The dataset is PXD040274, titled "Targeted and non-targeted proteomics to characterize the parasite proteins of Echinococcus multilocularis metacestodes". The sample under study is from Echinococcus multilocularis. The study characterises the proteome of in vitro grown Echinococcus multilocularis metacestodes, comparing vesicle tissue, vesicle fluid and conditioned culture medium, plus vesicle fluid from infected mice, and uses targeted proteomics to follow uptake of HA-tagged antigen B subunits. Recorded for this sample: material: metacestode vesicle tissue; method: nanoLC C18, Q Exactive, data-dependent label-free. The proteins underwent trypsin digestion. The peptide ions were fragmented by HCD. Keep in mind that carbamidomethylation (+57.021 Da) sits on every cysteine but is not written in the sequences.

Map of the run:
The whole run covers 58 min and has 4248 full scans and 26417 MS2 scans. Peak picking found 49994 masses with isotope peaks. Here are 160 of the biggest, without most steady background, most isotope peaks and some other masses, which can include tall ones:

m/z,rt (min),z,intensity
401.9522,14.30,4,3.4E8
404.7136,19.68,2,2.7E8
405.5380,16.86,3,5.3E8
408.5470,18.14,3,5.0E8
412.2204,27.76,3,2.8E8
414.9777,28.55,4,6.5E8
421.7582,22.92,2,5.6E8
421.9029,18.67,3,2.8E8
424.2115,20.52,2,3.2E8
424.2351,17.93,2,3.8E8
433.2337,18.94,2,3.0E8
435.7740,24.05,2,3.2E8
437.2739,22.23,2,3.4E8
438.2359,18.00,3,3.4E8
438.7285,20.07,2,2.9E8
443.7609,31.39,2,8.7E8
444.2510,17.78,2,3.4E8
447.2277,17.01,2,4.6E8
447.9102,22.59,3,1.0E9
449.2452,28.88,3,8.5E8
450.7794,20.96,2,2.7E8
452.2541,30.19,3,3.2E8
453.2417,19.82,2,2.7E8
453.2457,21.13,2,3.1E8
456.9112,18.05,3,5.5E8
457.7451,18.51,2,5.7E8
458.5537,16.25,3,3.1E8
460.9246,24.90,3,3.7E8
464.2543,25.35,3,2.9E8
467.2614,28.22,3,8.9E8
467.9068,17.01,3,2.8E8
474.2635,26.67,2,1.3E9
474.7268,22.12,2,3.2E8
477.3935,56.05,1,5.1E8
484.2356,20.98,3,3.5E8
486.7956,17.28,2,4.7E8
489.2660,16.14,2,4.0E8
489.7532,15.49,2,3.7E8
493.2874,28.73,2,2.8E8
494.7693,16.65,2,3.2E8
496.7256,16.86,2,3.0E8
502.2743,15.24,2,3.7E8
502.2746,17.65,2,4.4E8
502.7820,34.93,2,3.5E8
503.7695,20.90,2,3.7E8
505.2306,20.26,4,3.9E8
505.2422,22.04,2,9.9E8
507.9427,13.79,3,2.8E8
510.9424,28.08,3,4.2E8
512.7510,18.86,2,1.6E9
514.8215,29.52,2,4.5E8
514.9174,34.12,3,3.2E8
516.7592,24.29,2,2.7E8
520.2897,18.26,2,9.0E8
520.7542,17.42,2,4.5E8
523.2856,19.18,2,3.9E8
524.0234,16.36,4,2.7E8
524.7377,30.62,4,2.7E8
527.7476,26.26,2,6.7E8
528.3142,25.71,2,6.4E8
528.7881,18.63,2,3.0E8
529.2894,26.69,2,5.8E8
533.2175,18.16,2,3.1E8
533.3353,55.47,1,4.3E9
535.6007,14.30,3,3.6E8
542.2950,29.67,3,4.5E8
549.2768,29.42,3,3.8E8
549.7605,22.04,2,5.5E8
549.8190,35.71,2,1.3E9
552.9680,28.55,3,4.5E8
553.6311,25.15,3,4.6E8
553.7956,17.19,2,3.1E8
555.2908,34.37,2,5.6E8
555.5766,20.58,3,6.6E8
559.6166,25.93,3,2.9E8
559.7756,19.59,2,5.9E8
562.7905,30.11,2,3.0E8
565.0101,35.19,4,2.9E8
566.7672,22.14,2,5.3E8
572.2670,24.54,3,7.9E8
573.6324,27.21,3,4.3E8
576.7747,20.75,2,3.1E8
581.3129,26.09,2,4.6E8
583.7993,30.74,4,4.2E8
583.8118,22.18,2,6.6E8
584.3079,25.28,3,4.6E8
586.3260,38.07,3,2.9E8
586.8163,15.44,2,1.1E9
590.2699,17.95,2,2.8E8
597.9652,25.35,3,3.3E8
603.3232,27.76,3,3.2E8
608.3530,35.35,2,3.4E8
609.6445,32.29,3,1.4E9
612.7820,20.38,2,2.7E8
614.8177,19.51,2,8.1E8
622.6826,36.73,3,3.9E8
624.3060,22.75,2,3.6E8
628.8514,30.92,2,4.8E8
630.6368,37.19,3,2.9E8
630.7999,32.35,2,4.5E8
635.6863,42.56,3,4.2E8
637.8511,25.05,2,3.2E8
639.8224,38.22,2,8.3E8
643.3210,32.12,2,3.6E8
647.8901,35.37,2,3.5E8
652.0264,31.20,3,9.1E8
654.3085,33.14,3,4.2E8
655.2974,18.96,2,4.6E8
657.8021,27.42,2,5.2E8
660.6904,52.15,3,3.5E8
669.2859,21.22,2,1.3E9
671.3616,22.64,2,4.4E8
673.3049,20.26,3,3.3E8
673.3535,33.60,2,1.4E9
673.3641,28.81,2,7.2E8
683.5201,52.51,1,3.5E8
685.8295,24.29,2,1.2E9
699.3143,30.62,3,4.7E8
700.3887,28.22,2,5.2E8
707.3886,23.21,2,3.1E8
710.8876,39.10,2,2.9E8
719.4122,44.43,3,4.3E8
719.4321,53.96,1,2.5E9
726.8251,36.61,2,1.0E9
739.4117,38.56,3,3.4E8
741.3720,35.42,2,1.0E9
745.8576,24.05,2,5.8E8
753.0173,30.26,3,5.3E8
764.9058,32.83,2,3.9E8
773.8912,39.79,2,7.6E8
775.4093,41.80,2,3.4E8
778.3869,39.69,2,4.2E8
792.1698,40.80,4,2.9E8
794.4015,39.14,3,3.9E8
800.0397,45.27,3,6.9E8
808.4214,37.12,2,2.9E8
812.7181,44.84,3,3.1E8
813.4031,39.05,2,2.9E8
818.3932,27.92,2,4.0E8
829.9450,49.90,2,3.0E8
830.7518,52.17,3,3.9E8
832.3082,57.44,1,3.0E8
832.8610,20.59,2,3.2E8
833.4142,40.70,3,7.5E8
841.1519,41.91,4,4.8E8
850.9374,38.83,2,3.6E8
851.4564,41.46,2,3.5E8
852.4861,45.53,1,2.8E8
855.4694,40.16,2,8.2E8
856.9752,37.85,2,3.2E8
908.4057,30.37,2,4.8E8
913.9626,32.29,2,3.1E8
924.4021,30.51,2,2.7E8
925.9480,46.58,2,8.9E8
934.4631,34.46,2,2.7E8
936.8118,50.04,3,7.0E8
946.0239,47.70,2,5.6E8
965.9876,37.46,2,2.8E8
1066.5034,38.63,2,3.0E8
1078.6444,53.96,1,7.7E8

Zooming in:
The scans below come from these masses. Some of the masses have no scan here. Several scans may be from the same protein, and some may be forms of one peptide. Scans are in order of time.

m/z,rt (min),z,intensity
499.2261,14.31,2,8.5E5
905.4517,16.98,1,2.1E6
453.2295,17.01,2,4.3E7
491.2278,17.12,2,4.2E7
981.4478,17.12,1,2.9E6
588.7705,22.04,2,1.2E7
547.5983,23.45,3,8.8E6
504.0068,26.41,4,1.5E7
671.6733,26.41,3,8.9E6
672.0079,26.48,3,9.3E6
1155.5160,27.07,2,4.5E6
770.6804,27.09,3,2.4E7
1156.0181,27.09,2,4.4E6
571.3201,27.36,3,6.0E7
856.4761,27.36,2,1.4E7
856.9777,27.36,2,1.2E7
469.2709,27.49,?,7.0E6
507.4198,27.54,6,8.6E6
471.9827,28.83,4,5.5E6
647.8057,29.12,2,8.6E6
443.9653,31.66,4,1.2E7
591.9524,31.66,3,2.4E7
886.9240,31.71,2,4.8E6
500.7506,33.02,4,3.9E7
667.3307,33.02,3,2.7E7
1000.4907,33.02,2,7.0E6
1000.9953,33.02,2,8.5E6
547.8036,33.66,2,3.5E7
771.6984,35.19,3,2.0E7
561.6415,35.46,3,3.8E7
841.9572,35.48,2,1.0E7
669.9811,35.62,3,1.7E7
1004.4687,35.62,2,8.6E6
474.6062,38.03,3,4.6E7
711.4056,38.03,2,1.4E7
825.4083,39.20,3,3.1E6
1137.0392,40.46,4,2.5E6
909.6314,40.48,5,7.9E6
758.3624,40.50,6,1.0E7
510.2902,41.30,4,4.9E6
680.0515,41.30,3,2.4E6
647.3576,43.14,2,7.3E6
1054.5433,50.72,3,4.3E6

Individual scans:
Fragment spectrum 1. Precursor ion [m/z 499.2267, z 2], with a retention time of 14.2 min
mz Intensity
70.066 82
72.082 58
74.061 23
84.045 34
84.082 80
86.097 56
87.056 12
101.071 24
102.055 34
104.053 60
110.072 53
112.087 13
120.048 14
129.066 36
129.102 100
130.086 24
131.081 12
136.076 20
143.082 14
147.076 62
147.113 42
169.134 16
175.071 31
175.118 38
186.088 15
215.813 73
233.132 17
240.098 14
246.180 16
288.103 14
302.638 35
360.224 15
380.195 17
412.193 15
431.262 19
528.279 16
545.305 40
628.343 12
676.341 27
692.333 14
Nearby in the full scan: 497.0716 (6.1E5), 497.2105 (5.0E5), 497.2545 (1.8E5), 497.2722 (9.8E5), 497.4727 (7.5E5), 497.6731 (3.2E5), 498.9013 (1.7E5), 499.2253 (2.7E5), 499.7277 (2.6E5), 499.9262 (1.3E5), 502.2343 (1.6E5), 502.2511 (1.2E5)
Peptide matches: {"SSMM(ox)NANVK": "80%", "SSM(ox)MNANVK": "15%"}
Too few site-determining ions to place the modification firmly.
Matched peaks, taking the likeliest candidate: 72.08 imm. V | 84.08 imm. K-NH3 | 87.06 imm. N | 104.05 imm. M | 129.10 y1-H2O | 130.09 y1-NH3 | 147.08 a2 | 147.11 y1 | 175.07 b2 | 246.18 y2 | 288.10 b3-H2O | 360.22 y3 | 380.20 y7-CH4SO^2 | 412.19 y7^2 | 431.26 y4 | 528.28 y5-NH3 | 545.31 y5 | 628.34 y6-CH4SO | 692.33 y6

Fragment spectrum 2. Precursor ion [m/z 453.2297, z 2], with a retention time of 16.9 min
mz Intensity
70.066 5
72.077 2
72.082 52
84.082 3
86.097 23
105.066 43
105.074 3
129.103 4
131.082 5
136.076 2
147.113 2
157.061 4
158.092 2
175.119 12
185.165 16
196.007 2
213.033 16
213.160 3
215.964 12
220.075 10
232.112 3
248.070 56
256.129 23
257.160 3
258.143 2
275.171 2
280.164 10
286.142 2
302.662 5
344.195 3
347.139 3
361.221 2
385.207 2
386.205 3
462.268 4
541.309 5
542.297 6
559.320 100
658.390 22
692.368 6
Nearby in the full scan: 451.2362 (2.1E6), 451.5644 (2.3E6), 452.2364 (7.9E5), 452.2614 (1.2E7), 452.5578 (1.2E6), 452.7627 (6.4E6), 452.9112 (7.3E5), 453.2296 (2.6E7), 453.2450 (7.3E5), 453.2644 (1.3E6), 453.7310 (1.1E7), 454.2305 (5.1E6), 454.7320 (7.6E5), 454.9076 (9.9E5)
Peptide matches: {"SCVPTSVR": "99%"}
Matched peaks: 70.07 imm. P | 72.08 imm. V | 158.09 y1-NH3 | 175.12 y1 | 220.08 a2 | 248.07 b2 | 257.16 y2-NH3 | 280.16 y5^2 | 286.14 int PTS | 344.20 y3-NH3 | 347.14 b3 | 361.22 y3 | 385.21 int VPTS | 462.27 y4 | 541.31 y5-H2O | 542.30 y5-NH3 | 559.32 y5 | 658.39 y6

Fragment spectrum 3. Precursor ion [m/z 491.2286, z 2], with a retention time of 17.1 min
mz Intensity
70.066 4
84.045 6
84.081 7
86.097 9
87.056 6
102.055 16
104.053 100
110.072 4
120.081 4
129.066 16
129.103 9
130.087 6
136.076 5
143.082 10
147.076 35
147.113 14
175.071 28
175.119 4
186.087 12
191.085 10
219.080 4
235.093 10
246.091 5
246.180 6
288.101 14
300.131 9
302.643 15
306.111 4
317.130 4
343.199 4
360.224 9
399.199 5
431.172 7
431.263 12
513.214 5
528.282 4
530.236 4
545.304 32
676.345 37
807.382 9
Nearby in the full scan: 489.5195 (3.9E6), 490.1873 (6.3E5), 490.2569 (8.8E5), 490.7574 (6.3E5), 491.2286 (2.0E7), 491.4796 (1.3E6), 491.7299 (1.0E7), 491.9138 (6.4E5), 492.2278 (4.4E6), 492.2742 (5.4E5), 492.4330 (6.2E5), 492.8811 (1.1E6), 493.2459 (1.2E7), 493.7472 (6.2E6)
Peptide matches: {"SSMMNANVK": "99%"}
Matched peaks: 84.08 imm. K-NH3 | 87.06 imm. N | 104.05 imm. M | 129.10 y1-H2O | 130.09 y1-NH3 | 147.08 a2 | 147.11 y1 | 175.07 b2 | 186.09 int NA | 191.09 int SM-CO | 219.08 int SM | 246.09 int MN | 246.18 y2 | 288.10 b3-H2O | 300.13 int NAN | 306.11 b3 | 317.13 int MNA | 343.20 y3-NH3 | 360.22 y3 | 399.20 int NANV | 431.17 int MNAN | 431.26 y4 | 528.28 y5-NH3 | 545.30 y5 | 676.35 y6 | 807.38 y7

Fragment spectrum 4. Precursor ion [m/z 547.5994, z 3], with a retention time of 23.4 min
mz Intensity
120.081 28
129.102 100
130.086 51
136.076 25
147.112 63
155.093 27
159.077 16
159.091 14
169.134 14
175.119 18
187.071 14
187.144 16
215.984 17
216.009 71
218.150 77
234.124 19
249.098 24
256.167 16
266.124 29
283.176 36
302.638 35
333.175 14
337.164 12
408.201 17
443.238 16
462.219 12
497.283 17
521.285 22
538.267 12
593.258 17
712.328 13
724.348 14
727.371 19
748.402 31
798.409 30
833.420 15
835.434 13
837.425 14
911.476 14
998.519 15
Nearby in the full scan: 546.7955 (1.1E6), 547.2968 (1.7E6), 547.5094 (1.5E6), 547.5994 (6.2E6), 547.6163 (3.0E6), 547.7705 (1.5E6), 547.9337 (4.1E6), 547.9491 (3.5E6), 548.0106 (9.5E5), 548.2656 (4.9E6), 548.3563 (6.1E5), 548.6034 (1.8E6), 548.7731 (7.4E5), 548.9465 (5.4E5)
Peptide matches: {"HQAALLNHYMEDAK": "99%"}
Matched peaks: 129.10 y1-H2O | 130.09 y1-NH3 | 136.08 imm. Y | 147.11 y1 | 159.08 int DA-CO | 187.07 int DA | 218.15 y2 | 249.10 b2-NH3 | 256.17 int AAL | 266.12 b2 | 333.18 y3 | 337.16 b3 | 408.20 b4 | 443.24 b8^2 | 462.22 y4 | 521.29 b5 | 593.26 y5 | 712.33 b12^2 | 748.40 b7

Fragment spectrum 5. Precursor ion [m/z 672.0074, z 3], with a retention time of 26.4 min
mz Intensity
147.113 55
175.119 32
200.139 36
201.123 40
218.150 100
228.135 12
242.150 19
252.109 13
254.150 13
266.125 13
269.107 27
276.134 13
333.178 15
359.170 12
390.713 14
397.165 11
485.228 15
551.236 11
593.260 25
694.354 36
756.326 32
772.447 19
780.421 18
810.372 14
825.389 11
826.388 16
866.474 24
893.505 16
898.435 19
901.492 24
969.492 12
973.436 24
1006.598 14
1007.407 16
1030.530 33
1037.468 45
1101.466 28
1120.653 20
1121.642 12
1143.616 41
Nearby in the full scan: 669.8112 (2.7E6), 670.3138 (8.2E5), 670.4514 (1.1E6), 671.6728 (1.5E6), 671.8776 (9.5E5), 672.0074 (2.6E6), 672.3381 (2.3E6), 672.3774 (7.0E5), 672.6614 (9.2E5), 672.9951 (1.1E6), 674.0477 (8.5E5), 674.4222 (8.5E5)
Peptide matches: {"KLMHQAALLNHYMEDAK isolated at M+1": "99%"}
Matched peaks: 147.11 y1 | 200.14 y2-H2O | 201.12 y2-NH3 | 218.15 y2 | 333.18 y3 | 390.71 b7^2 | 397.17 int MHQ | 593.26 y5 | 756.33 y6 | 780.42 b7 | 893.51 b8 | 898.44 b15^2 | 1006.60 b9

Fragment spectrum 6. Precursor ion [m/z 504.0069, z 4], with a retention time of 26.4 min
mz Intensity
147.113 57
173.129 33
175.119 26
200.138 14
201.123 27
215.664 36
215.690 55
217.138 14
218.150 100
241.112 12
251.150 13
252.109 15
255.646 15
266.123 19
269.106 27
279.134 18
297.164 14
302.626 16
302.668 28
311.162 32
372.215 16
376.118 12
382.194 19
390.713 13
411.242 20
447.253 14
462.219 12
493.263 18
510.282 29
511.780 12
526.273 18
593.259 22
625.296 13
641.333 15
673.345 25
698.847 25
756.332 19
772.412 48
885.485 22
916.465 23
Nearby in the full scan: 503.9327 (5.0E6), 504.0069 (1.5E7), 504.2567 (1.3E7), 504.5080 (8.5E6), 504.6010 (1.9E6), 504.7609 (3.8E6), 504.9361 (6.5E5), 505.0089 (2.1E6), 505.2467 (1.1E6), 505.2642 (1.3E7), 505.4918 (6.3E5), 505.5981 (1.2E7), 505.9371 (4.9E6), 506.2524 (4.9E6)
Compared with scan 4, this peptide measures about 372.22 Da heavier. The peaks in common include scan 4's y1, y2, y4 and y5.
Peptide matches: {"KLMHQAALLNHYMEDAK": "99%"}
Matched peaks: 147.11 y1 | 200.14 y2-H2O | 201.12 y2-NH3 | 218.15 y2 | 255.65 b4^2 | 311.16 b5-NH3^2 | 376.12 int MED | 382.19 b7-NH3^2 | 390.71 b7^2 | 447.25 b8^2 | 462.22 y4 | 493.26 b4-NH3 | 510.28 b4 | 593.26 y5 | 756.33 y6

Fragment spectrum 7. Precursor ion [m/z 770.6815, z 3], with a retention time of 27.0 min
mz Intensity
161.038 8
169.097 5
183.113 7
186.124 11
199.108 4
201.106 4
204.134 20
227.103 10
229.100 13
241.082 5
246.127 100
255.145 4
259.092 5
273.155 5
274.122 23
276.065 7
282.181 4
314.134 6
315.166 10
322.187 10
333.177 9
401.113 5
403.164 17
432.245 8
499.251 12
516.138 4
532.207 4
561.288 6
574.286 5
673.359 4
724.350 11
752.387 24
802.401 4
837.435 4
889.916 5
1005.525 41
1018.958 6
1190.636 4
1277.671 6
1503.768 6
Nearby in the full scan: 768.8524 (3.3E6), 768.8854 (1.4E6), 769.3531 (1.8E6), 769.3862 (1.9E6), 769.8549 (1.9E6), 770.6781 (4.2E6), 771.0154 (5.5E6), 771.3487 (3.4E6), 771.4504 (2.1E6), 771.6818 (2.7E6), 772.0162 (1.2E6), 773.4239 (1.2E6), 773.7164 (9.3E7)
Peptide matches: {"CLEECDPESGKPAIYEVEGK": "99%"}
Matched peaks: 169.10 int PA | 186.12 y2-H2O | 199.11 int PE-CO | 204.13 y2 | 227.10 int PE | 241.08 int EE-H2O | 246.13 a2 | 255.15 int SGK-H2O | 259.09 int EE | 273.16 int SGK | 274.12 b2 | 276.07 int CD | 282.18 int PAI | 314.13 int PES | 315.17 y3-H2O | 333.18 y3 | 403.16 b3 | 432.25 y4 | 499.25 int PESGK | 532.21 b4 | 561.29 y5 | 574.29 int PAIYE | 673.36 int PAIYEV | 724.35 y6 | 752.39 y14^2 | 837.44 y7 | 889.92 y16^2 | 1005.53 y9 | 1018.96 y18^2 | 1190.64 y11 | 1277.67 y12 | 1503.77 y14

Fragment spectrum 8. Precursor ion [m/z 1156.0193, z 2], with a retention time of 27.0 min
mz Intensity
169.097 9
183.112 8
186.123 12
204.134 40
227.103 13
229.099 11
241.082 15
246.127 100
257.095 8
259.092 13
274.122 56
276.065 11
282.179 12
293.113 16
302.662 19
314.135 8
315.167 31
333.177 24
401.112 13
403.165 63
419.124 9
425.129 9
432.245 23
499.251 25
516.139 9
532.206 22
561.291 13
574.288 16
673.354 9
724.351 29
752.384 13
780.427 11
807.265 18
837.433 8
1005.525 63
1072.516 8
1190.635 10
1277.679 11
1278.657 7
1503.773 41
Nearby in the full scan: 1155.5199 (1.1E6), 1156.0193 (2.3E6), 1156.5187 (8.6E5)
Peptide matches: {"CLEECDPESGKPAIYEVEGK isolated at M+1": "99%"}
Matched peaks: 169.10 int PA | 186.12 y2-H2O | 204.13 y2 | 227.10 int PE | 241.08 int EE-H2O | 246.13 a2 | 259.09 int EE | 274.12 b2 | 276.07 int CD | 282.18 int PAI | 293.11 int YE | 314.14 int PES | 315.17 y3-H2O | 333.18 y3 | 401.11 int EEC-H2O | 403.17 b3 | 419.12 int EEC | 432.25 y4 | 499.25 int PESGK | 532.21 b4 | 561.29 y5 | 574.29 int PAIYE | 673.35 int PAIYEV | 724.35 y6 | 752.38 y14^2 | 807.27 b6 | 837.43 y7 | 1005.53 y9 | 1190.64 y11 | 1277.68 y12 | 1503.77 y14

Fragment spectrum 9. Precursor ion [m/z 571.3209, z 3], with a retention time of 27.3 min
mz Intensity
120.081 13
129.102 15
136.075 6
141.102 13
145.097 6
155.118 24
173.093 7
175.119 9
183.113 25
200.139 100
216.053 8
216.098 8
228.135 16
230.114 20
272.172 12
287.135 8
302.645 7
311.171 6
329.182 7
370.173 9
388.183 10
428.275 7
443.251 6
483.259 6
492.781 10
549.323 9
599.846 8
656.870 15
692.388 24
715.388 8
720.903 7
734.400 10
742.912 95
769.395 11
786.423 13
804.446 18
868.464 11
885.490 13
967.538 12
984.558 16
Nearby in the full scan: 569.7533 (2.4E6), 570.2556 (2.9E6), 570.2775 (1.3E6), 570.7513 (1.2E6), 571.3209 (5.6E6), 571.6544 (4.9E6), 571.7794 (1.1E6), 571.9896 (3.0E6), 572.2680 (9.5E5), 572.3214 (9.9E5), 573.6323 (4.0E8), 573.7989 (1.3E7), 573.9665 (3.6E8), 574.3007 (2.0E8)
Peptide matches: {"NITANTIVVATGERPR": "99%"}
Matched peaks: 145.10 int TA-CO | 173.09 int TA | 175.12 y1 | 200.14 a2 | 216.10 int NT | 228.14 b2 | 230.11 int ATG | 272.17 y2 | 287.14 int TAN | 311.17 b3-H2O | 329.18 b3 | 388.18 int TANT | 428.28 y3 | 443.25 y8^2 | 492.78 y9^2 | 549.32 y10^2 | 599.85 y11^2 | 656.87 y12^2 | 692.39 y13^2 | 715.39 y6 | 720.90 b14^2 | 734.40 y14-NH3^2 | 742.91 y14^2 | 769.40 y7-NH3 | 786.42 y7 | 868.46 y8-NH3 | 885.49 y8 | 967.54 y9-NH3 | 984.56 y9

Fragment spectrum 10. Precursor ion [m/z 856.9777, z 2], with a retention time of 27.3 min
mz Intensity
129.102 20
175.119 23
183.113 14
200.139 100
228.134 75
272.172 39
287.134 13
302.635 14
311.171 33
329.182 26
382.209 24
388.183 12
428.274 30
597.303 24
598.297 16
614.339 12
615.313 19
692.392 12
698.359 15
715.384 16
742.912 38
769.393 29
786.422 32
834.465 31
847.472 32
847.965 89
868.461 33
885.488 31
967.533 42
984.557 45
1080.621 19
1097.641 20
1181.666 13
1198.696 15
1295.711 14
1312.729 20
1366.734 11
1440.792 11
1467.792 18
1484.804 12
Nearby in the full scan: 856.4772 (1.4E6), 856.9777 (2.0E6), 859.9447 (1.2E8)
Peptide matches: {"NITANTIVVATGERPR isolated at M+1": "99%"}
Matched peaks: 175.12 y1 | 200.14 a2 | 228.13 b2 | 272.17 y2 | 287.13 int TAN | 311.17 b3-H2O | 329.18 b3 | 382.21 b4-H2O | 388.18 int TANT | 428.27 y3 | 597.30 b6-H2O | 614.34 y5 | 615.31 b6 | 692.39 y13^2 | 698.36 y6-NH3 | 715.38 y6 | 742.91 y14^2 | 769.39 y7-NH3 | 786.42 y7 | 847.47 prec-H2O^2 | 847.97 prec-NH3^2 | 868.46 y8-NH3 | 885.49 y8 | 967.53 y9-NH3 | 984.56 y9 | 1097.64 y10 | 1181.67 y11-NH3 | 1198.70 y11 | 1295.71 y12-NH3 | 1312.73 y12 | 1366.73 y13-NH3 | 1440.79 b14 | 1467.79 y14-NH3 | 1484.80 y14

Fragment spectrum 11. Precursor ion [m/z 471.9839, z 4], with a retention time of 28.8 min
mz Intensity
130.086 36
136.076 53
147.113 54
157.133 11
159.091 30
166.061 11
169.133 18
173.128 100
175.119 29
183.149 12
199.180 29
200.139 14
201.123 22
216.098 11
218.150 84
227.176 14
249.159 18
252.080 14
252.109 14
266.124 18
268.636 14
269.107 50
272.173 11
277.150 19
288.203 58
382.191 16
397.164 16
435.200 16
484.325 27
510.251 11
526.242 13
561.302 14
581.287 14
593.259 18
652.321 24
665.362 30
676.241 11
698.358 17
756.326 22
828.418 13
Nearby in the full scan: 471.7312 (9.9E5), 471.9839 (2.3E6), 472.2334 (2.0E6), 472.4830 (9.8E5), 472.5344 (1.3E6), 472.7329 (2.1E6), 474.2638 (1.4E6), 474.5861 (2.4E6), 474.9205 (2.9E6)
Compared with scan 6, the neutral mass is about 128.09 Da lighter. Recurring here: scan 6's y1, y2, y5 and y6. Moved by the same mass: scan 6's b4 to 382.19 (b3 here).
Peptide matches: {"LMHQAALLNHYMEDAK": "99%"}
Matched peaks: 130.09 y1-NH3 | 136.08 imm. Y | 147.11 y1 | 200.14 y2-H2O | 201.12 y2-NH3 | 218.15 y2 | 382.19 b3 | 397.16 int MHQ | 510.25 b4 | 581.29 b5 | 593.26 y5 | 652.32 b6 | 756.33 y6

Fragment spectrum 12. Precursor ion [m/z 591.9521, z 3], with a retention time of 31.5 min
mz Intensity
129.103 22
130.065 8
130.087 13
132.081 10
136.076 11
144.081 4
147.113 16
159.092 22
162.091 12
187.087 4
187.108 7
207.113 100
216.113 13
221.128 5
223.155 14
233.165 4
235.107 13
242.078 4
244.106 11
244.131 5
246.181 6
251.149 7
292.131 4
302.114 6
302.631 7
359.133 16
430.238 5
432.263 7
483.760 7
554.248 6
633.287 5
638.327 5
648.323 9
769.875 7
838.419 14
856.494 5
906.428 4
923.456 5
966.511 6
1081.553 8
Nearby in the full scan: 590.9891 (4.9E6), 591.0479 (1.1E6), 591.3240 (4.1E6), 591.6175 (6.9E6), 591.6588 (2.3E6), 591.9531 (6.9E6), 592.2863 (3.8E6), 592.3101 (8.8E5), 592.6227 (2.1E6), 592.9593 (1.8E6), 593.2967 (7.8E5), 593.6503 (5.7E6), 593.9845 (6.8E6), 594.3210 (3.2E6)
Peptide matches: {"SFGWDVDKGPHDWVK isolated at M+1": "99%"}
Matched peaks: 129.10 y1-H2O | 130.09 y1-NH3 | 147.11 y1 | 159.09 imm. W | 207.11 a2 | 235.11 b2 | 244.13 int DK | 246.18 y2 | 292.13 b3 | 302.11 int WD | 359.13 int GWD | 432.26 y3 | 483.76 y8^2 | 648.32 y11^2 | 769.88 y13^2 | 838.42 y7 | 966.51 y8 | 1081.55 y9

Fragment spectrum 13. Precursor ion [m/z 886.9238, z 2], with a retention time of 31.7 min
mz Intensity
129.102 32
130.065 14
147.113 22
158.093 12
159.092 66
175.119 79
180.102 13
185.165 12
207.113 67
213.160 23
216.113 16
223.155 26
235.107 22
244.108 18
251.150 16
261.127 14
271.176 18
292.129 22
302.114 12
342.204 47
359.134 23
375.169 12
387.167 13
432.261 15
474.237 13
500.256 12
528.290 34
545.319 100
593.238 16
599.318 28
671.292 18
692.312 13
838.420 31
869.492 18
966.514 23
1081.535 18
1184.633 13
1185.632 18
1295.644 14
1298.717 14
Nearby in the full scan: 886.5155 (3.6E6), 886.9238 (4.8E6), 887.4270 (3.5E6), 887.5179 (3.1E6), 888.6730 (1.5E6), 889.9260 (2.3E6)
Peptide matches: {"SFGWDVDKGPHDWVK": "99%"}
Matched peaks: 129.10 y1-H2O | 147.11 y1 | 159.09 imm. W | 207.11 a2 | 235.11 b2 | 292.13 b3 | 359.13 int GWD | 432.26 y3 | 593.24 b5 | 671.29 b12^2 | 838.42 y7 | 966.51 y8 | 1081.54 y9 | 1295.64 y11

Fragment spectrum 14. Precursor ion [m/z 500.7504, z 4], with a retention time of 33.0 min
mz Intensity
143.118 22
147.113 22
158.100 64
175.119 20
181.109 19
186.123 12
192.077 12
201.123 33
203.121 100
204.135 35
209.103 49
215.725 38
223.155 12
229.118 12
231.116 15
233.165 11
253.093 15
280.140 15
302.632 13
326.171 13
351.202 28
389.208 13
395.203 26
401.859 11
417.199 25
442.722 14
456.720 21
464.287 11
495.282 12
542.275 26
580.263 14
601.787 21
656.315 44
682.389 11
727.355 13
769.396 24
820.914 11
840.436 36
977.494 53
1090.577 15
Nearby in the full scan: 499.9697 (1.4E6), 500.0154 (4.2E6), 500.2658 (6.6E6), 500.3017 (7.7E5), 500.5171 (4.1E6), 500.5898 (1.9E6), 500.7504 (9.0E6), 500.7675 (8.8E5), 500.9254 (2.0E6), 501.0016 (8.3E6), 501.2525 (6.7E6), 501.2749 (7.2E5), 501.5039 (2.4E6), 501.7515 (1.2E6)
Peptide matches: {"MVEGIQDHIHALNFGYR": "99%"}
Matched peaks: 175.12 y1 | 203.12 a2 | 231.12 b2 | 395.20 y3 | 542.28 y4 | 656.32 y5 | 727.36 y12-NH3^2 | 769.40 y6 | 820.91 y14^2 | 840.44 y7 | 977.49 y8 | 1090.58 y9
Looks chimeric with: AHAHYVVTEHGIAFLFGK/4 at m/z 500.02, with 147.11 y1 | 204.14 y2 | 209.10 b2 | 280.14 b3 | 351.20 y3 | 417.20 b4 | 464.29 y4 | 580.26 b5 | 682.39 y6

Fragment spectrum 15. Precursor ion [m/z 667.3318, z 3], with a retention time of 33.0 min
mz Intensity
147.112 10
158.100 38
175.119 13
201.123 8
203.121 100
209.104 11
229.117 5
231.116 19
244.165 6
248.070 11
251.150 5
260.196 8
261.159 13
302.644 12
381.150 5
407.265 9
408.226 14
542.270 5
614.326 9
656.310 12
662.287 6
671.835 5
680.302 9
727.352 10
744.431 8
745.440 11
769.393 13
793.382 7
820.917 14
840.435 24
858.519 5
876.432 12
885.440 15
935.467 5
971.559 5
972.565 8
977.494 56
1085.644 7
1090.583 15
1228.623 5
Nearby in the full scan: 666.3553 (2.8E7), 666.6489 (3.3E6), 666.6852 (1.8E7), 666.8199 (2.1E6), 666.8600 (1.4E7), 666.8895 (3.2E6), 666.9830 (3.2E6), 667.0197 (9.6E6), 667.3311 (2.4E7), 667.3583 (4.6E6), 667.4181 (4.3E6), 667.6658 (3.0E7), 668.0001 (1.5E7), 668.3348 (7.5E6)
Same neutral mass as scan 14, in a different charge state and at about the same time. Shared peaks include scan 14's y1, y4, y5, y6, y7, y8, y9 and y14^2.
Peptide matches: {"MVEGIQDHIHALNFGYR": "99%"}
Matched peaks: 175.12 y1 | 201.12 int VE-CO | 203.12 a2 | 209.10 int HA | 229.12 int VE | 231.12 b2 | 251.15 int HI | 381.15 int QDH | 542.27 y4 | 614.33 y10^2 | 656.31 y5 | 671.84 y11^2 | 727.35 y12-NH3^2 | 769.39 y6 | 820.92 y14^2 | 840.44 y7 | 876.43 y15-H2O^2 | 885.44 y15^2 | 977.49 y8 | 1090.58 y9

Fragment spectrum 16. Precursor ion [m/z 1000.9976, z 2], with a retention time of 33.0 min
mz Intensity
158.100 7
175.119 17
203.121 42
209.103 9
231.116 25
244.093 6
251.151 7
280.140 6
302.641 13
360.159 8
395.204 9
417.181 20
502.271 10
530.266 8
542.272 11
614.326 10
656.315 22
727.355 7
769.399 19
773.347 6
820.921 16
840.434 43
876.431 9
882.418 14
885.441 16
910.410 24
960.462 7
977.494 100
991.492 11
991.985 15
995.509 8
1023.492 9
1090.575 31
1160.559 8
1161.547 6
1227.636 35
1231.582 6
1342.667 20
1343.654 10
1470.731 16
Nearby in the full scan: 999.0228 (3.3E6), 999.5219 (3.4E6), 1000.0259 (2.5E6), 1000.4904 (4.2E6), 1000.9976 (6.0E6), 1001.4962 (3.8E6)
Peptide matches: {"MVEGIQDHIHALNFGYR isolated at M+1": "99%"}
Matched peaks: 175.12 y1 | 203.12 a2 | 209.10 int HA | 231.12 b2 | 244.09 int QD | 251.15 int HI | 360.16 b3 | 395.20 y3 | 417.18 b4 | 502.27 a5 | 530.27 b5 | 542.27 y4 | 614.33 y10^2 | 656.32 y5 | 727.36 y12-NH3^2 | 769.40 y6 | 773.35 b7 | 820.92 y14^2 | 840.43 y7 | 876.43 y15-H2O^2 | 882.42 a8 | 885.44 y15^2 | 910.41 b8 | 960.46 y8-NH3 | 977.49 y8 | 991.49 prec-H2O^2 | 991.99 prec-NH3^2 | 1023.49 b9 | 1090.58 y9 | 1160.56 b10 | 1227.64 y10 | 1231.58 b11 | 1342.67 y11 | 1470.73 y12

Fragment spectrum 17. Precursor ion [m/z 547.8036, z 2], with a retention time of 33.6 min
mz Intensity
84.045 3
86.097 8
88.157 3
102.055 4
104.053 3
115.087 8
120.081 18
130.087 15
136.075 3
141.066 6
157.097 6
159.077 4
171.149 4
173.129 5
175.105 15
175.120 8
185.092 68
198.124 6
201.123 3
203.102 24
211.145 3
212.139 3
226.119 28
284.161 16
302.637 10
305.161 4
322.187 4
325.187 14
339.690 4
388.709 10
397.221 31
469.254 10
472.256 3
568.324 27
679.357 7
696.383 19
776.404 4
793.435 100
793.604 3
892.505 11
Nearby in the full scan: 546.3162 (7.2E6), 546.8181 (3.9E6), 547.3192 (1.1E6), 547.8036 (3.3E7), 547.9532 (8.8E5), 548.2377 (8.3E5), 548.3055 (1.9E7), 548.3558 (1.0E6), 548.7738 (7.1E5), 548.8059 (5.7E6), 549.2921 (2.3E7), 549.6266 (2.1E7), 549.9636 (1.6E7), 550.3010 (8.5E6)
Peptide matches: {"TTVPQVFFR": "99%"}
Matched peaks: 84.05 imm. Q-NH3 | 120.08 imm. F | 173.13 int TV-CO | 175.11 a2 | 175.12 y1 | 185.09 b2-H2O | 198.12 int PQ-CO | 201.12 int TV | 203.10 b2 | 226.12 int PQ | 284.16 b3-H2O | 305.16 y2-NH3 | 322.19 y2 | 325.19 int VPQ | 388.71 y6-NH3^2 | 397.22 y6^2 | 469.25 y3 | 472.26 int PQVF | 568.32 y4 | 679.36 y5-NH3 | 696.38 y5 | 776.40 y6-NH3 | 793.44 y6 | 892.51 y7

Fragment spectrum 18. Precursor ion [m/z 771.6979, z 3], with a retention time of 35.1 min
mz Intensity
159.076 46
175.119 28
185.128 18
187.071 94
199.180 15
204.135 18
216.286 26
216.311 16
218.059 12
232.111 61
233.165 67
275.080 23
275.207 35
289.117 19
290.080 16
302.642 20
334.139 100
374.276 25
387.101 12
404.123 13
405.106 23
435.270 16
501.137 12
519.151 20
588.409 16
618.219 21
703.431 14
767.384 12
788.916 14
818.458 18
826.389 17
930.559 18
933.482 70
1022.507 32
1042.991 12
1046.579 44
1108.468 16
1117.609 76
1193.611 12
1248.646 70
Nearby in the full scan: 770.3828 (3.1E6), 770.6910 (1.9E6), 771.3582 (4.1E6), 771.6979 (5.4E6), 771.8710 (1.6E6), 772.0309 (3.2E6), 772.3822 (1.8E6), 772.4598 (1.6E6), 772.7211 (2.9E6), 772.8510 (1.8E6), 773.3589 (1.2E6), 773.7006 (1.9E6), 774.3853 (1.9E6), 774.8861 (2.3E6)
Peptide matches: {"GEFIGGCEDVMAIDDDTIVKK isolated at M+1": "99%"}
Matched peaks: 159.08 a2 | 185.13 int AI | 187.07 b2 | 218.06 int GC | 275.08 int GGC | 275.21 y2 | 290.08 int CE | 334.14 b3 | 374.28 y3 | 404.12 int GGCE | 405.11 int CED | 588.41 y5 | 703.43 y6 | 818.46 y7 | 933.48 y8 | 1046.58 y9 | 1117.61 y10 | 1248.65 y11

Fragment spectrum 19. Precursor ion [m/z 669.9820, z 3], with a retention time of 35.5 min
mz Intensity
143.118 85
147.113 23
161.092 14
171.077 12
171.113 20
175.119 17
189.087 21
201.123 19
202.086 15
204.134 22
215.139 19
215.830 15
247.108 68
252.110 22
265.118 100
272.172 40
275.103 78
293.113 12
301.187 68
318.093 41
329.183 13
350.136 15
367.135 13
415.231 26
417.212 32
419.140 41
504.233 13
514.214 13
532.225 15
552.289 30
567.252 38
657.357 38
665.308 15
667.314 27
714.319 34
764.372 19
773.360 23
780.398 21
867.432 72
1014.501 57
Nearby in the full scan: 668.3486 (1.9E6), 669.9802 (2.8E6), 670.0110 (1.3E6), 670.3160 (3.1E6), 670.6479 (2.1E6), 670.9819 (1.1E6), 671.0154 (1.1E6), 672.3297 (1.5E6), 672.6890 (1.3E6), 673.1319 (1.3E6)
Peptide matches: {"EYGITSDDLFSLDHNPGK": "99%"}
Matched peaks: 143.12 int GI-CO | 147.11 y1 | 161.09 int TS-CO | 171.08 int TS-H2O | 171.11 int GI | 189.09 int TS | 201.12 int SL | 204.13 y2 | 215.14 int IT | 252.11 int HN | 265.12 a2 | 275.10 b2-H2O | 293.11 b2 | 301.19 y3 | 318.09 int SDD | 350.14 b3 | 367.14 int DHN | 415.23 y4 | 419.14 int TSDD | 552.29 y5 | 667.31 y6 | 714.32 y13-NH3^2 | 773.36 y14^2 | 780.40 y7 | 867.43 y8 | 1014.50 y9

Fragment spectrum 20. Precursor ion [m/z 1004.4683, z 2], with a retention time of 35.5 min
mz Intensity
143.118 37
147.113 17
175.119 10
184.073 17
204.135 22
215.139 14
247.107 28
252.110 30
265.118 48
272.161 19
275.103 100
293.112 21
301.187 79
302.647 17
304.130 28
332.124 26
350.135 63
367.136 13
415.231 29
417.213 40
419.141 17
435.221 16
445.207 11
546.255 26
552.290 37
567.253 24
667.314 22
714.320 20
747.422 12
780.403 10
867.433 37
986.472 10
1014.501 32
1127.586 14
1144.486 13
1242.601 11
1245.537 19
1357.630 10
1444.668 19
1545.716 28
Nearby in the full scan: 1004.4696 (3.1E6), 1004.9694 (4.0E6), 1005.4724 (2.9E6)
The same neutral mass as scan 19, at another charge and at about the same time. Shared peaks include that scan's y2, y3, y4, y5, y6, y7, y8 and y9.
Peptide matches: {"EYGITSDDLFSLDHNPGK": "99%"}
Matched peaks: 147.11 y1 | 204.14 y2 | 215.14 int IT | 252.11 int HN | 265.12 a2 | 272.16 int GIT | 275.10 b2-H2O | 293.11 b2 | 301.19 y3 | 332.12 b3-H2O | 350.14 b3 | 367.14 int DHN | 415.23 y4 | 419.14 int TSDD | 435.22 int YGIT | 445.21 b4-H2O | 546.26 b5-H2O | 552.29 y5 | 667.31 y6 | 714.32 y13-NH3^2 | 780.40 y7 | 867.43 y8 | 1014.50 y9 | 1127.59 y10 | 1242.60 y11 | 1357.63 y12 | 1444.67 y13 | 1545.72 y14

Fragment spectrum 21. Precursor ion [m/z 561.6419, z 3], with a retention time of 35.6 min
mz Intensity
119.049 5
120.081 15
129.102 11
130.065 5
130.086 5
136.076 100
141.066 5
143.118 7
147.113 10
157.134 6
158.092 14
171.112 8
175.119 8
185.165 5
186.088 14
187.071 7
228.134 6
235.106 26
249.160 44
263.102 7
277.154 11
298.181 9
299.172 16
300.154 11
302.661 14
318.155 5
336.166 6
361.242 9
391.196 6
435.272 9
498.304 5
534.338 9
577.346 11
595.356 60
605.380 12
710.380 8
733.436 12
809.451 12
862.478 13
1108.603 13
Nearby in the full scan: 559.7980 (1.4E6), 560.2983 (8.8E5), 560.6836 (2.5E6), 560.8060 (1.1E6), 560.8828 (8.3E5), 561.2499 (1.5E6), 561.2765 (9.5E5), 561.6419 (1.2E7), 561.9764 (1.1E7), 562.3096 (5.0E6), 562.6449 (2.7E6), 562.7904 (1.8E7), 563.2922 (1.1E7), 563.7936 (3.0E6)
Peptide matches: {"YLNALGEIVDPHTIK": "99%"}
Matched peaks: 129.10 y1-H2O | 130.09 y1-NH3 | 136.08 imm. Y | 143.12 int LG-CO | 147.11 y1 | 158.09 int NA-CO | 171.11 int LG | 186.09 int NA | 187.07 int GE | 228.13 int LN | 249.16 a2 | 277.15 b2 | 298.18 y5^2 | 299.17 int LNA | 300.15 int LGE | 318.16 int PHT-H2O | 336.17 int PHT | 361.24 y3 | 391.20 b3 | 498.30 y4 | 577.35 y5-H2O | 595.36 y5 | 710.38 y6 | 809.45 y7 | 1108.60 y10

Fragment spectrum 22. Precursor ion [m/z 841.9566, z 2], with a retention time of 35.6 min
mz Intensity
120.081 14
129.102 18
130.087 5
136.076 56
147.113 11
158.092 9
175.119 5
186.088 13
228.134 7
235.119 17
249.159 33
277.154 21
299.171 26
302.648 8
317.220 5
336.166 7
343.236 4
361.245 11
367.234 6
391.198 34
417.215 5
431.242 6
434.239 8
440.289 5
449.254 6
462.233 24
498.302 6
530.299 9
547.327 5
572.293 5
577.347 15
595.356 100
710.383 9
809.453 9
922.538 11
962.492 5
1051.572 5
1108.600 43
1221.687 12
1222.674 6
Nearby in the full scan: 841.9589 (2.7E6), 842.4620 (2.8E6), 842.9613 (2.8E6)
Same neutral mass as scan 21, in a different charge state and at about the same time. Recurring here: scan 21's b3, y1, y3, y4, y5, y6, y7 and y10.
Peptide matches: {"YLNALGEIVDPHTIK": "99%"}
Matched peaks: 129.10 y1-H2O | 130.09 y1-NH3 | 136.08 imm. Y | 147.11 y1 | 158.09 int NA-CO | 186.09 int NA | 228.13 int LN | 235.12 int PH | 249.16 a2 | 277.15 b2 | 299.17 int LNA | 336.17 int PHT | 343.24 y3-H2O | 361.25 y3 | 391.20 b3 | 434.24 a4 | 449.25 int PHTI | 462.23 b4 | 498.30 y4 | 577.35 y5-H2O | 595.36 y5 | 710.38 y6 | 809.45 y7 | 922.54 y8 | 1051.57 y9 | 1108.60 y10 | 1221.69 y11

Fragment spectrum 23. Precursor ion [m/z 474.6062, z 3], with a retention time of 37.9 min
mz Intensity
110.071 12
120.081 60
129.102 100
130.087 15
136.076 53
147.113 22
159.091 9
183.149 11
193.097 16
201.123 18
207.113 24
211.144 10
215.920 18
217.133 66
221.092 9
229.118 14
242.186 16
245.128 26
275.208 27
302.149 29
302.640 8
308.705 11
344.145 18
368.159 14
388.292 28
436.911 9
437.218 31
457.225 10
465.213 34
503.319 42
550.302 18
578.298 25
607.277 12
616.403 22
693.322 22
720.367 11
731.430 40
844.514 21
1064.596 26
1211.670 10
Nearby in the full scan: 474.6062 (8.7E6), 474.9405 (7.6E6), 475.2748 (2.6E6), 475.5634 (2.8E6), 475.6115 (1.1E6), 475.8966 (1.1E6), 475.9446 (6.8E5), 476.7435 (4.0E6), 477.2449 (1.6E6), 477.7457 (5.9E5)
Peptide matches: {"IPFGYLDLDLKK": "99%"}
Matched peaks: 120.08 imm. F | 129.10 y1-H2O | 130.09 y1-NH3 | 136.08 imm. Y | 147.11 y1 | 183.15 a2 | 193.10 int GY-CO | 201.12 int LD-CO | 211.14 b2 | 217.13 int PF-CO | 221.09 int GY | 229.12 int LD | 242.19 int LK | 245.13 int PF | 275.21 y2 | 302.15 int PFG | 308.71 y5^2 | 344.15 int DLD | 368.16 int FGY | 388.29 y3 | 436.91 y11^3 | 465.21 int PFGY | 503.32 y4 | 550.30 a5 | 578.30 b5 | 616.40 y5 | 693.32 int PFGYLD | 731.43 y6 | 844.51 y7 | 1064.60 y9 | 1211.67 y10

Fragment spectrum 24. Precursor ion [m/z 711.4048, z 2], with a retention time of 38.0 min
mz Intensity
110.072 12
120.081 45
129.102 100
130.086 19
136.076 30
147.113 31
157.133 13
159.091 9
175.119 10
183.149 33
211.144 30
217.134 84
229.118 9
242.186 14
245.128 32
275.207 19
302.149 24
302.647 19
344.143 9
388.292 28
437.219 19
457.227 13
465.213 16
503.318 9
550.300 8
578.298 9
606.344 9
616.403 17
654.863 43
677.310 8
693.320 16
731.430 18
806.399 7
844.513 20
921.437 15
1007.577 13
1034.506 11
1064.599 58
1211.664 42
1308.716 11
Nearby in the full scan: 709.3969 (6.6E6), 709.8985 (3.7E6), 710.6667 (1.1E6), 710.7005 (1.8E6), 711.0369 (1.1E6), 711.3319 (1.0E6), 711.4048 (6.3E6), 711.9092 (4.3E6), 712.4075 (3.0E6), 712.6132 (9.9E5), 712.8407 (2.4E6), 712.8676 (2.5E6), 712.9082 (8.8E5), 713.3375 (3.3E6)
The same neutral mass as scan 23, at another charge and at about the same time. The peaks in common include that scan's y2, y3, y4, y5, y6, y7, y9 and y10.
Peptide matches: {"IPFGYLDLDLKK": "99%"}
Matched peaks: 120.08 imm. F | 129.10 y1-H2O | 130.09 y1-NH3 | 136.08 imm. Y | 147.11 y1 | 183.15 a2 | 211.14 b2 | 217.13 int PF-CO | 229.12 int LD | 242.19 int LK | 245.13 int PF | 275.21 y2 | 302.15 int PFG | 344.14 int DLD | 388.29 y3 | 457.23 int LDLD | 465.21 int PFGY | 503.32 y4 | 550.30 a5 | 578.30 b5 | 616.40 y5 | 654.86 y11^2 | 693.32 int PFGYLD | 731.43 y6 | 844.51 y7 | 1007.58 y8 | 1064.60 y9 | 1211.66 y10 | 1308.72 y11

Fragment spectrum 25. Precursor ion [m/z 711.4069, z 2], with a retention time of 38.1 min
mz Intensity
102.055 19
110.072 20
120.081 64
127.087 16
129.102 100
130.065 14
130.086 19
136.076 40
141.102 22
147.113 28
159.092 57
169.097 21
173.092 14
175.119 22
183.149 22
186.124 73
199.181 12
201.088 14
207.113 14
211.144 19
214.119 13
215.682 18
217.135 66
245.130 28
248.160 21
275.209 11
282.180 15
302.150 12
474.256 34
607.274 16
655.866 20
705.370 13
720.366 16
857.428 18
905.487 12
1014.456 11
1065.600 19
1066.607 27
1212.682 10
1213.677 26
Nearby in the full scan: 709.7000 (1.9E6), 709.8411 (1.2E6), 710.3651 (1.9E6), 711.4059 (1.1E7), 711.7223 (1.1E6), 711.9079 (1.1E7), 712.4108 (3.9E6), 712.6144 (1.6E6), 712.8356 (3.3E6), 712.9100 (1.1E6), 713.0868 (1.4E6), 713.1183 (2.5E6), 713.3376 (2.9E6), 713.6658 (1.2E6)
Same neutral mass as scan 23, in a different charge state and at about the same time. Recurring here: that scan's b2, y1 and y2.
Peptide matches: {"IPFGYLDLDLKK": "90%"}
Matched peaks: 120.08 imm. F | 129.10 y1-H2O | 130.09 y1-NH3 | 136.08 imm. Y | 147.11 y1 | 183.15 a2 | 211.14 b2 | 275.21 y2 | 302.15 int PFG

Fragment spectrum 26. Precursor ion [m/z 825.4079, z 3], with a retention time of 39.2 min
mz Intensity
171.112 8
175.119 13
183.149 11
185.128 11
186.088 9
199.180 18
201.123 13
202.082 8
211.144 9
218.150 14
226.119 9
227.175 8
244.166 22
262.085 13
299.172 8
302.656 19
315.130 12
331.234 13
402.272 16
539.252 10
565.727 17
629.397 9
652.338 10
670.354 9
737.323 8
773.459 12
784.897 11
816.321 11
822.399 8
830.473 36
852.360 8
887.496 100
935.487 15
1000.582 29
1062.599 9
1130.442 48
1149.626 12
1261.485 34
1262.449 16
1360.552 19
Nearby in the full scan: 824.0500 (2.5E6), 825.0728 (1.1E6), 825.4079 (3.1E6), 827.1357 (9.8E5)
Peptide matches: {"ANEMKYDYDMVIIGGGSGGLALAK isolated at M+1": "99%"}
Matched peaks: 171.11 int IG | 185.13 int LA | 186.09 b2 | 199.18 int II-CO | 201.12 y2-NH3 | 202.08 int GGS | 218.15 y2 | 227.18 int II | 299.17 int GGLA | 315.13 b3 | 331.23 y3 | 402.27 y4 | 565.73 b9^2 | 629.40 y7 | 737.32 b6 | 773.46 y9 | 830.47 y10 | 852.36 b7 | 887.50 y11 | 1000.58 y12 | 1130.44 b9 | 1261.49 b10 | 1360.55 b11

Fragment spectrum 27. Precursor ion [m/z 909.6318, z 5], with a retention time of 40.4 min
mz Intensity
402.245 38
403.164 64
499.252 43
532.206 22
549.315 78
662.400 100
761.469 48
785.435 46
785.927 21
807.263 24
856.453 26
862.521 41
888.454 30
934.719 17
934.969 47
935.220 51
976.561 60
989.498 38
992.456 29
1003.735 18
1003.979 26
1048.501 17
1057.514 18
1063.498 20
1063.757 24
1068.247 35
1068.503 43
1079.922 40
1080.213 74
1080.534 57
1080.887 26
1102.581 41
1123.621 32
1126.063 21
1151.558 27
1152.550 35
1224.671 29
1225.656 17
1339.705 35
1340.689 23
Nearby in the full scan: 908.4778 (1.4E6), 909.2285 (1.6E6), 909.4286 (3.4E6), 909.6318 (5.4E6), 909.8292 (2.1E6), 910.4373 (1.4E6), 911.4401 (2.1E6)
Peptide matches: {"CLEECDPESGKPAIYEVEGKHEDGTPFKDTFNTVLFAVGR isolated at M+2": "90%"}
Matched peaks: 402.25 y4 | 403.16 b3 | 499.25 int PESGK | 532.21 b4 | 549.32 y5 | 662.40 y6 | 761.47 y7 | 807.26 b6 | 856.45 y15^2 | 862.52 y8 | 976.56 y9 | 1123.62 y10 | 1126.06 y20^2 | 1224.67 y11 | 1339.71 y12

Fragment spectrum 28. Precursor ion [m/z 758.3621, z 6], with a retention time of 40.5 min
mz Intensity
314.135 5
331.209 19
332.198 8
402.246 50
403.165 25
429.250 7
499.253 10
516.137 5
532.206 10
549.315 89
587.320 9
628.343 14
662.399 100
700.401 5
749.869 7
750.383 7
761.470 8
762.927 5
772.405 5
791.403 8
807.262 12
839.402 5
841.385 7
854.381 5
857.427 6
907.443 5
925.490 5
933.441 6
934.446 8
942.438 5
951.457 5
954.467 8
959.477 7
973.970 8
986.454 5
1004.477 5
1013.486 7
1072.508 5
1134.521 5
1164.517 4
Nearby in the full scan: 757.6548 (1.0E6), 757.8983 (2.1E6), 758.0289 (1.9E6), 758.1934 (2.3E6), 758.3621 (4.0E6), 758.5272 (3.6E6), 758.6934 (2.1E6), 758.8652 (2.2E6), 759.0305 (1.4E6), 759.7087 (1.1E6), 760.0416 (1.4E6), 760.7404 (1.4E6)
Peptide matches: {"CLEECDPESGKPAIYEVEGKHEDGTPFKDTFNTVLFAVGR isolated at M+3": "60%", "another sequence or form": "40%"}
Matched peaks: 314.14 int PES | 331.21 y3 | 332.20 int LFA | 402.25 y4 | 403.17 b3 | 499.25 int PESGK | 532.21 b4 | 549.32 y5 | 662.40 y6 | 761.47 y7 | 807.26 b6

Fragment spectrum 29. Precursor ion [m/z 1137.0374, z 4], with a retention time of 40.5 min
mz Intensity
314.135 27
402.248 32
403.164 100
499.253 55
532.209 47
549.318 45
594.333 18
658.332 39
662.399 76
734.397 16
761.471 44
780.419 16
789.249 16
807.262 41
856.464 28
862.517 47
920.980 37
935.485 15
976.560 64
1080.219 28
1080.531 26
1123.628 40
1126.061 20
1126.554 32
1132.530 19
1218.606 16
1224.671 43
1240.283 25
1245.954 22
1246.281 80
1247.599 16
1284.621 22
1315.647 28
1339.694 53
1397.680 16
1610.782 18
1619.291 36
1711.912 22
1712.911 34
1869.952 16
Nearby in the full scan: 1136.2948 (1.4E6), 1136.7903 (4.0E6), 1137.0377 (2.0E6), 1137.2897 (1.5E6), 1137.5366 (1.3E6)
Peptide matches: {"CLEECDPESGKPAIYEVEGKHEDGTPFKDTFNTVLFAVGR isolated at M+3": "90%"}
Matched peaks: 314.14 int PES | 402.25 y4 | 403.16 b3 | 499.25 int PESGK | 532.21 b4 | 549.32 y5 | 662.40 y6 | 734.40 y13^2 | 761.47 y7 | 789.25 b6-H2O | 807.26 b6 | 856.46 y15^2 | 862.52 y8 | 935.49 y17^2 | 976.56 y9 | 1123.63 y10 | 1126.06 y20^2 | 1126.55 y20^2 isotope | 1218.61 y22^2 | 1224.67 y11 | 1245.95 y34^3 | 1246.28 y34^3 isotope | 1339.69 y12 | 1610.78 y29-NH3^2 | 1619.29 y29^2 | 1711.91 y15 | 1712.91 y15 isotope | 1869.95 y17

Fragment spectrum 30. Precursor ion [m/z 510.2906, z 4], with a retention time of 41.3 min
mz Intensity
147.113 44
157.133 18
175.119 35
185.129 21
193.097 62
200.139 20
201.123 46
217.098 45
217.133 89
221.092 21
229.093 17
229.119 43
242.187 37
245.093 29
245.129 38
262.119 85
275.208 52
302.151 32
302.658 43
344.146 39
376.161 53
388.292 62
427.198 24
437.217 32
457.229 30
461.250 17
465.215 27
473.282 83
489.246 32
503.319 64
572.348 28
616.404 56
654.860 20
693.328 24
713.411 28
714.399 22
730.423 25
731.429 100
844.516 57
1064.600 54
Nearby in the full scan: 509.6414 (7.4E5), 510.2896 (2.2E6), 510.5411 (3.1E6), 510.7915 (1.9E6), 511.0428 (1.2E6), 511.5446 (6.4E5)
Compared with scan 23, the neutral mass is about 616.34 Da heavier. Recurring here: scan 23's y1, y2, y3, y4, y5, y6, y7 and y9.
Peptide matches: {"FNNLKIPFGYLDLDLKK": "99%"}
Matched peaks: 147.11 y1 | 193.10 int GY-CO | 201.12 int LD-CO | 217.13 int PF-CO | 221.09 int GY | 229.09 int NN | 229.12 int LD | 242.19 int LK | 245.09 b2-NH3 | 245.13 int PF | 262.12 b2 | 275.21 y2 | 302.15 int PFG | 344.15 int DLD | 376.16 b3 | 388.29 y3 | 457.23 int LDLD | 461.25 a4 | 465.22 int PFGY | 489.25 b4 | 503.32 y4 | 616.40 y5 | 654.86 y11^2 | 693.33 int PFGYLD | 714.40 y6-NH3 | 730.42 b6 | 731.43 y6 | 844.52 y7 | 1064.60 y9

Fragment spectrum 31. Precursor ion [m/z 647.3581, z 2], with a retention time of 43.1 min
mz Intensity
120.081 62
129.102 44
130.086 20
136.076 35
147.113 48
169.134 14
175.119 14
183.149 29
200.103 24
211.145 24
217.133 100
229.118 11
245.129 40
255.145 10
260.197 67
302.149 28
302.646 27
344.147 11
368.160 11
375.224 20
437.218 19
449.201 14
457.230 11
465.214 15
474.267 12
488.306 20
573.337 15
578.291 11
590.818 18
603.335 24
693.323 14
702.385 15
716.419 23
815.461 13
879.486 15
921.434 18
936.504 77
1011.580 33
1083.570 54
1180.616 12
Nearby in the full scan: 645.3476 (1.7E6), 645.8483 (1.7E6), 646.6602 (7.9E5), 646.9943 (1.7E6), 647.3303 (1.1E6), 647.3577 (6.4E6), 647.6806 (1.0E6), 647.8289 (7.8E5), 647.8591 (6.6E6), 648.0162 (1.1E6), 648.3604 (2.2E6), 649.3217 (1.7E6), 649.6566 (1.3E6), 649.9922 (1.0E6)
Against scan 24, this peptide measures about 128.09 Da lighter. Recurring here: that scan's b2, b5 and y1. Shifted by that mass: that scan's y3 to 260.20 (y2 here), y4 to 375.22 (y3 here), y5 to 488.31 (y4 here), y6 to 603.34 (y5 here), y7 to 716.42 (y6 here).
Peptide matches: {"IPFGYLDLDLK": "99%"}
Matched peaks: 120.08 imm. F | 129.10 y1-H2O | 130.09 y1-NH3 | 136.08 imm. Y | 147.11 y1 | 183.15 a2 | 211.15 b2 | 217.13 int PF-CO | 229.12 int LD | 245.13 int PF | 260.20 y2 | 302.15 int PFG | 344.15 int DLD | 368.16 int FGY | 375.22 y3 | 449.20 int GYLD | 457.23 int LDLD | 465.21 int PFGY | 488.31 y4 | 578.29 b5 | 590.82 y10^2 | 603.34 y5 | 693.32 int PFGYLD | 716.42 y6 | 879.49 y7 | 936.50 y8 | 1083.57 y9 | 1180.62 y10

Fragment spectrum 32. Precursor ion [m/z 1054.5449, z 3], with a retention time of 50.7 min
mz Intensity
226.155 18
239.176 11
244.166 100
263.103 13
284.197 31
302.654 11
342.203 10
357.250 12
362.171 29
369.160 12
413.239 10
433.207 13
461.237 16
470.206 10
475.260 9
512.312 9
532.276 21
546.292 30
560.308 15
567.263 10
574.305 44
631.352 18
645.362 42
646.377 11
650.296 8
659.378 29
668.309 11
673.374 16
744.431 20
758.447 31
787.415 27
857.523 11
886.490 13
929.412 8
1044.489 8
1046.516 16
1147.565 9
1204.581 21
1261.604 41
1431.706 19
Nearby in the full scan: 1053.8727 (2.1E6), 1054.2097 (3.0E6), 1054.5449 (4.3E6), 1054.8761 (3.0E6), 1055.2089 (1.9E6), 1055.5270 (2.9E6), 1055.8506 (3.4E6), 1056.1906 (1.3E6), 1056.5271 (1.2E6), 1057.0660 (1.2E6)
Peptide matches: {"VALIDFVVPTPMGTTWGLGGTCVNVGCIPK isolated at M+2": "99%"}
Matched peaks: 226.16 y2-H2O | 244.17 y2 | 263.10 int DF | 284.20 b3 | 342.20 int LID | 357.25 y3 | 362.17 int DFV | 413.24 int ALID | 475.26 int IDFV | 512.31 b5 | 574.31 y5 | 659.38 b6 | 673.37 y6 | 758.45 b7 | 787.42 y7 | 857.52 b8 | 886.49 y8 | 1044.49 y20-NH3^2 | 1046.52 y9 | 1147.57 y10 | 1204.58 y11 | 1261.60 y12 | 1431.71 y14

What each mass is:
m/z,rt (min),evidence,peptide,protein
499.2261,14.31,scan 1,SSMM(ox)NANVK (site uncertain),thioredoxin-disulfide reductase (NADPH) (A0A087W1F1)
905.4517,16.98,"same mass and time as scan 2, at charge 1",SCVPTSVR,thioredoxin-disulfide reductase (NADPH) (A0A087W1F1)
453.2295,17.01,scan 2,SCVPTSVR,thioredoxin-disulfide reductase (NADPH) (A0A087W1F1)
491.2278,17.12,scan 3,SSMMNANVK,thioredoxin-disulfide reductase (NADPH) (A0A087W1F1)
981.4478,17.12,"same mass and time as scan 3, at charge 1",SSMMNANVK,thioredoxin-disulfide reductase (NADPH) (A0A087W1F1)
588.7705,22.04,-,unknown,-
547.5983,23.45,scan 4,HQAALLNHYMEDAK,thioredoxin-disulfide reductase (NADPH) (A0A087W1F1)
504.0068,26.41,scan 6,KLMHQAALLNHYMEDAK,thioredoxin-disulfide reductase (NADPH) (A0A087W1F1)
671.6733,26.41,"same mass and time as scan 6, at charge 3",KLMHQAALLNHYMEDAK,thioredoxin-disulfide reductase (NADPH) (A0A087W1F1)
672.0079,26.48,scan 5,KLMHQAALLNHYMEDAK isolated at M+1,thioredoxin-disulfide reductase (NADPH) (A0A087W1F1)
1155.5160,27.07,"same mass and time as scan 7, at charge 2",CLEECDPESGKPAIYEVEGK,thioredoxin-disulfide reductase (NADPH) (A0A087W1F1)
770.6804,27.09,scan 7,CLEECDPESGKPAIYEVEGK,thioredoxin-disulfide reductase (NADPH) (A0A087W1F1)
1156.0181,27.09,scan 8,CLEECDPESGKPAIYEVEGK isolated at M+1,thioredoxin-disulfide reductase (NADPH) (A0A087W1F1)
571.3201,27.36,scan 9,NITANTIVVATGERPR,thioredoxin-disulfide reductase (NADPH) (A0A087W1F1)
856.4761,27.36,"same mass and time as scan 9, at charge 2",NITANTIVVATGERPR,thioredoxin-disulfide reductase (NADPH) (A0A087W1F1)
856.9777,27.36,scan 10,NITANTIVVATGERPR isolated at M+1,thioredoxin-disulfide reductase (NADPH) (A0A087W1F1)
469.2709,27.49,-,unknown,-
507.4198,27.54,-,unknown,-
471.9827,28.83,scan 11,LMHQAALLNHYMEDAK,thioredoxin-disulfide reductase (NADPH) (A0A087W1F1)
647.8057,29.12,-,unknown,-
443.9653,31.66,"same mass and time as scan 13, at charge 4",SFGWDVDKGPHDWVK,thioredoxin-disulfide reductase (NADPH) (A0A087W1F1)
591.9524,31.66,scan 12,SFGWDVDKGPHDWVK isolated at M+1,thioredoxin-disulfide reductase (NADPH) (A0A087W1F1)
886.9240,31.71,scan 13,SFGWDVDKGPHDWVK,thioredoxin-disulfide reductase (NADPH) (A0A087W1F1)
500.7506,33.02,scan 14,MVEGIQDHIHALNFGYR,thioredoxin-disulfide reductase (NADPH) (A0A087W1F1)
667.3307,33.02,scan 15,MVEGIQDHIHALNFGYR,thioredoxin-disulfide reductase (NADPH) (A0A087W1F1)
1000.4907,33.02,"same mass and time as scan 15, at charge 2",MVEGIQDHIHALNFGYR,thioredoxin-disulfide reductase (NADPH) (A0A087W1F1)
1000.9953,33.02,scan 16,MVEGIQDHIHALNFGYR isolated at M+1,thioredoxin-disulfide reductase (NADPH) (A0A087W1F1)
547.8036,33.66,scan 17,TTVPQVFFR,thioredoxin-disulfide reductase (NADPH) (A0A087W1F1)
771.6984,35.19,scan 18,GEFIGGCEDVMAIDDDTIVKK isolated at M+1,thioredoxin-disulfide reductase (NADPH) (A0A087W1F1)
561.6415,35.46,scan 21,YLNALGEIVDPHTIK,thioredoxin-disulfide reductase (NADPH) (A0A087W1F1)
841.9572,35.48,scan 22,YLNALGEIVDPHTIK,thioredoxin-disulfide reductase (NADPH) (A0A087W1F1)
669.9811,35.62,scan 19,EYGITSDDLFSLDHNPGK,thioredoxin-disulfide reductase (NADPH) (A0A087W1F1)
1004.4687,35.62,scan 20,EYGITSDDLFSLDHNPGK,thioredoxin-disulfide reductase (NADPH) (A0A087W1F1)
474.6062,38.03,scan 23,IPFGYLDLDLKK,thioredoxin-disulfide reductase (NADPH) (A0A087W1F1)
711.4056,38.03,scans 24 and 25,IPFGYLDLDLKK,thioredoxin-disulfide reductase (NADPH) (A0A087W1F1)
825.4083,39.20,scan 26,ANEMKYDYDMVIIGGGSGGLALAK isolated at M+1,thioredoxin-disulfide reductase (NADPH) (A0A087W1F1)
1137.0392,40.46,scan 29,CLEECDPESGKPAIYEVEGKHEDGTPFKDTFNTVLFAVGR isolated at M+3,thioredoxin-disulfide reductase (NADPH) (A0A087W1F1)
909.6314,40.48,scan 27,CLEECDPESGKPAIYEVEGKHEDGTPFKDTFNTVLFAVGR isolated at M+2,thioredoxin-disulfide reductase (NADPH) (A0A087W1F1)
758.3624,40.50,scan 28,CLEECDPESGKPAIYEVEGKHEDGTPFKDTFNTVLFAVGR isolated at M+3 (uncertain),"thioredoxin-disulfide reductase (NADPH) (A0A087W1F1), if the peptide is right"
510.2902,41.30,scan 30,FNNLKIPFGYLDLDLKK,thioredoxin-disulfide reductase (NADPH) (A0A087W1F1)
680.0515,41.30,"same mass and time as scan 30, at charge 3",FNNLKIPFGYLDLDLKK,thioredoxin-disulfide reductase (NADPH) (A0A087W1F1)
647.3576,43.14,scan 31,IPFGYLDLDLK,thioredoxin-disulfide reductase (NADPH) (A0A087W1F1)
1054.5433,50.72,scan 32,VALIDFVVPTPMGTTWGLGGTCVNVGCIPK isolated at M+2,thioredoxin-disulfide reductase (NADPH) (A0A087W1F1)

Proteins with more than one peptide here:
- Scans 1, 2, 3, 4, 5, 6, 7, 8, 9, 10, 11, 12, 13, 14, 15, 16, 17, 18, 19, 20, 21, 22, 23, 24, 25, 26, 27, 29, 30, 31 and 32: 19 peptides of thioredoxin-disulfide reductase (NADPH) (EmuJ_000222300, A0A087W1F1). These scans cover residues 4-20, 36-89, 98-200, 210-225, 234-251 and 309-356 of its 558 residues. Scan 28 may belong here too.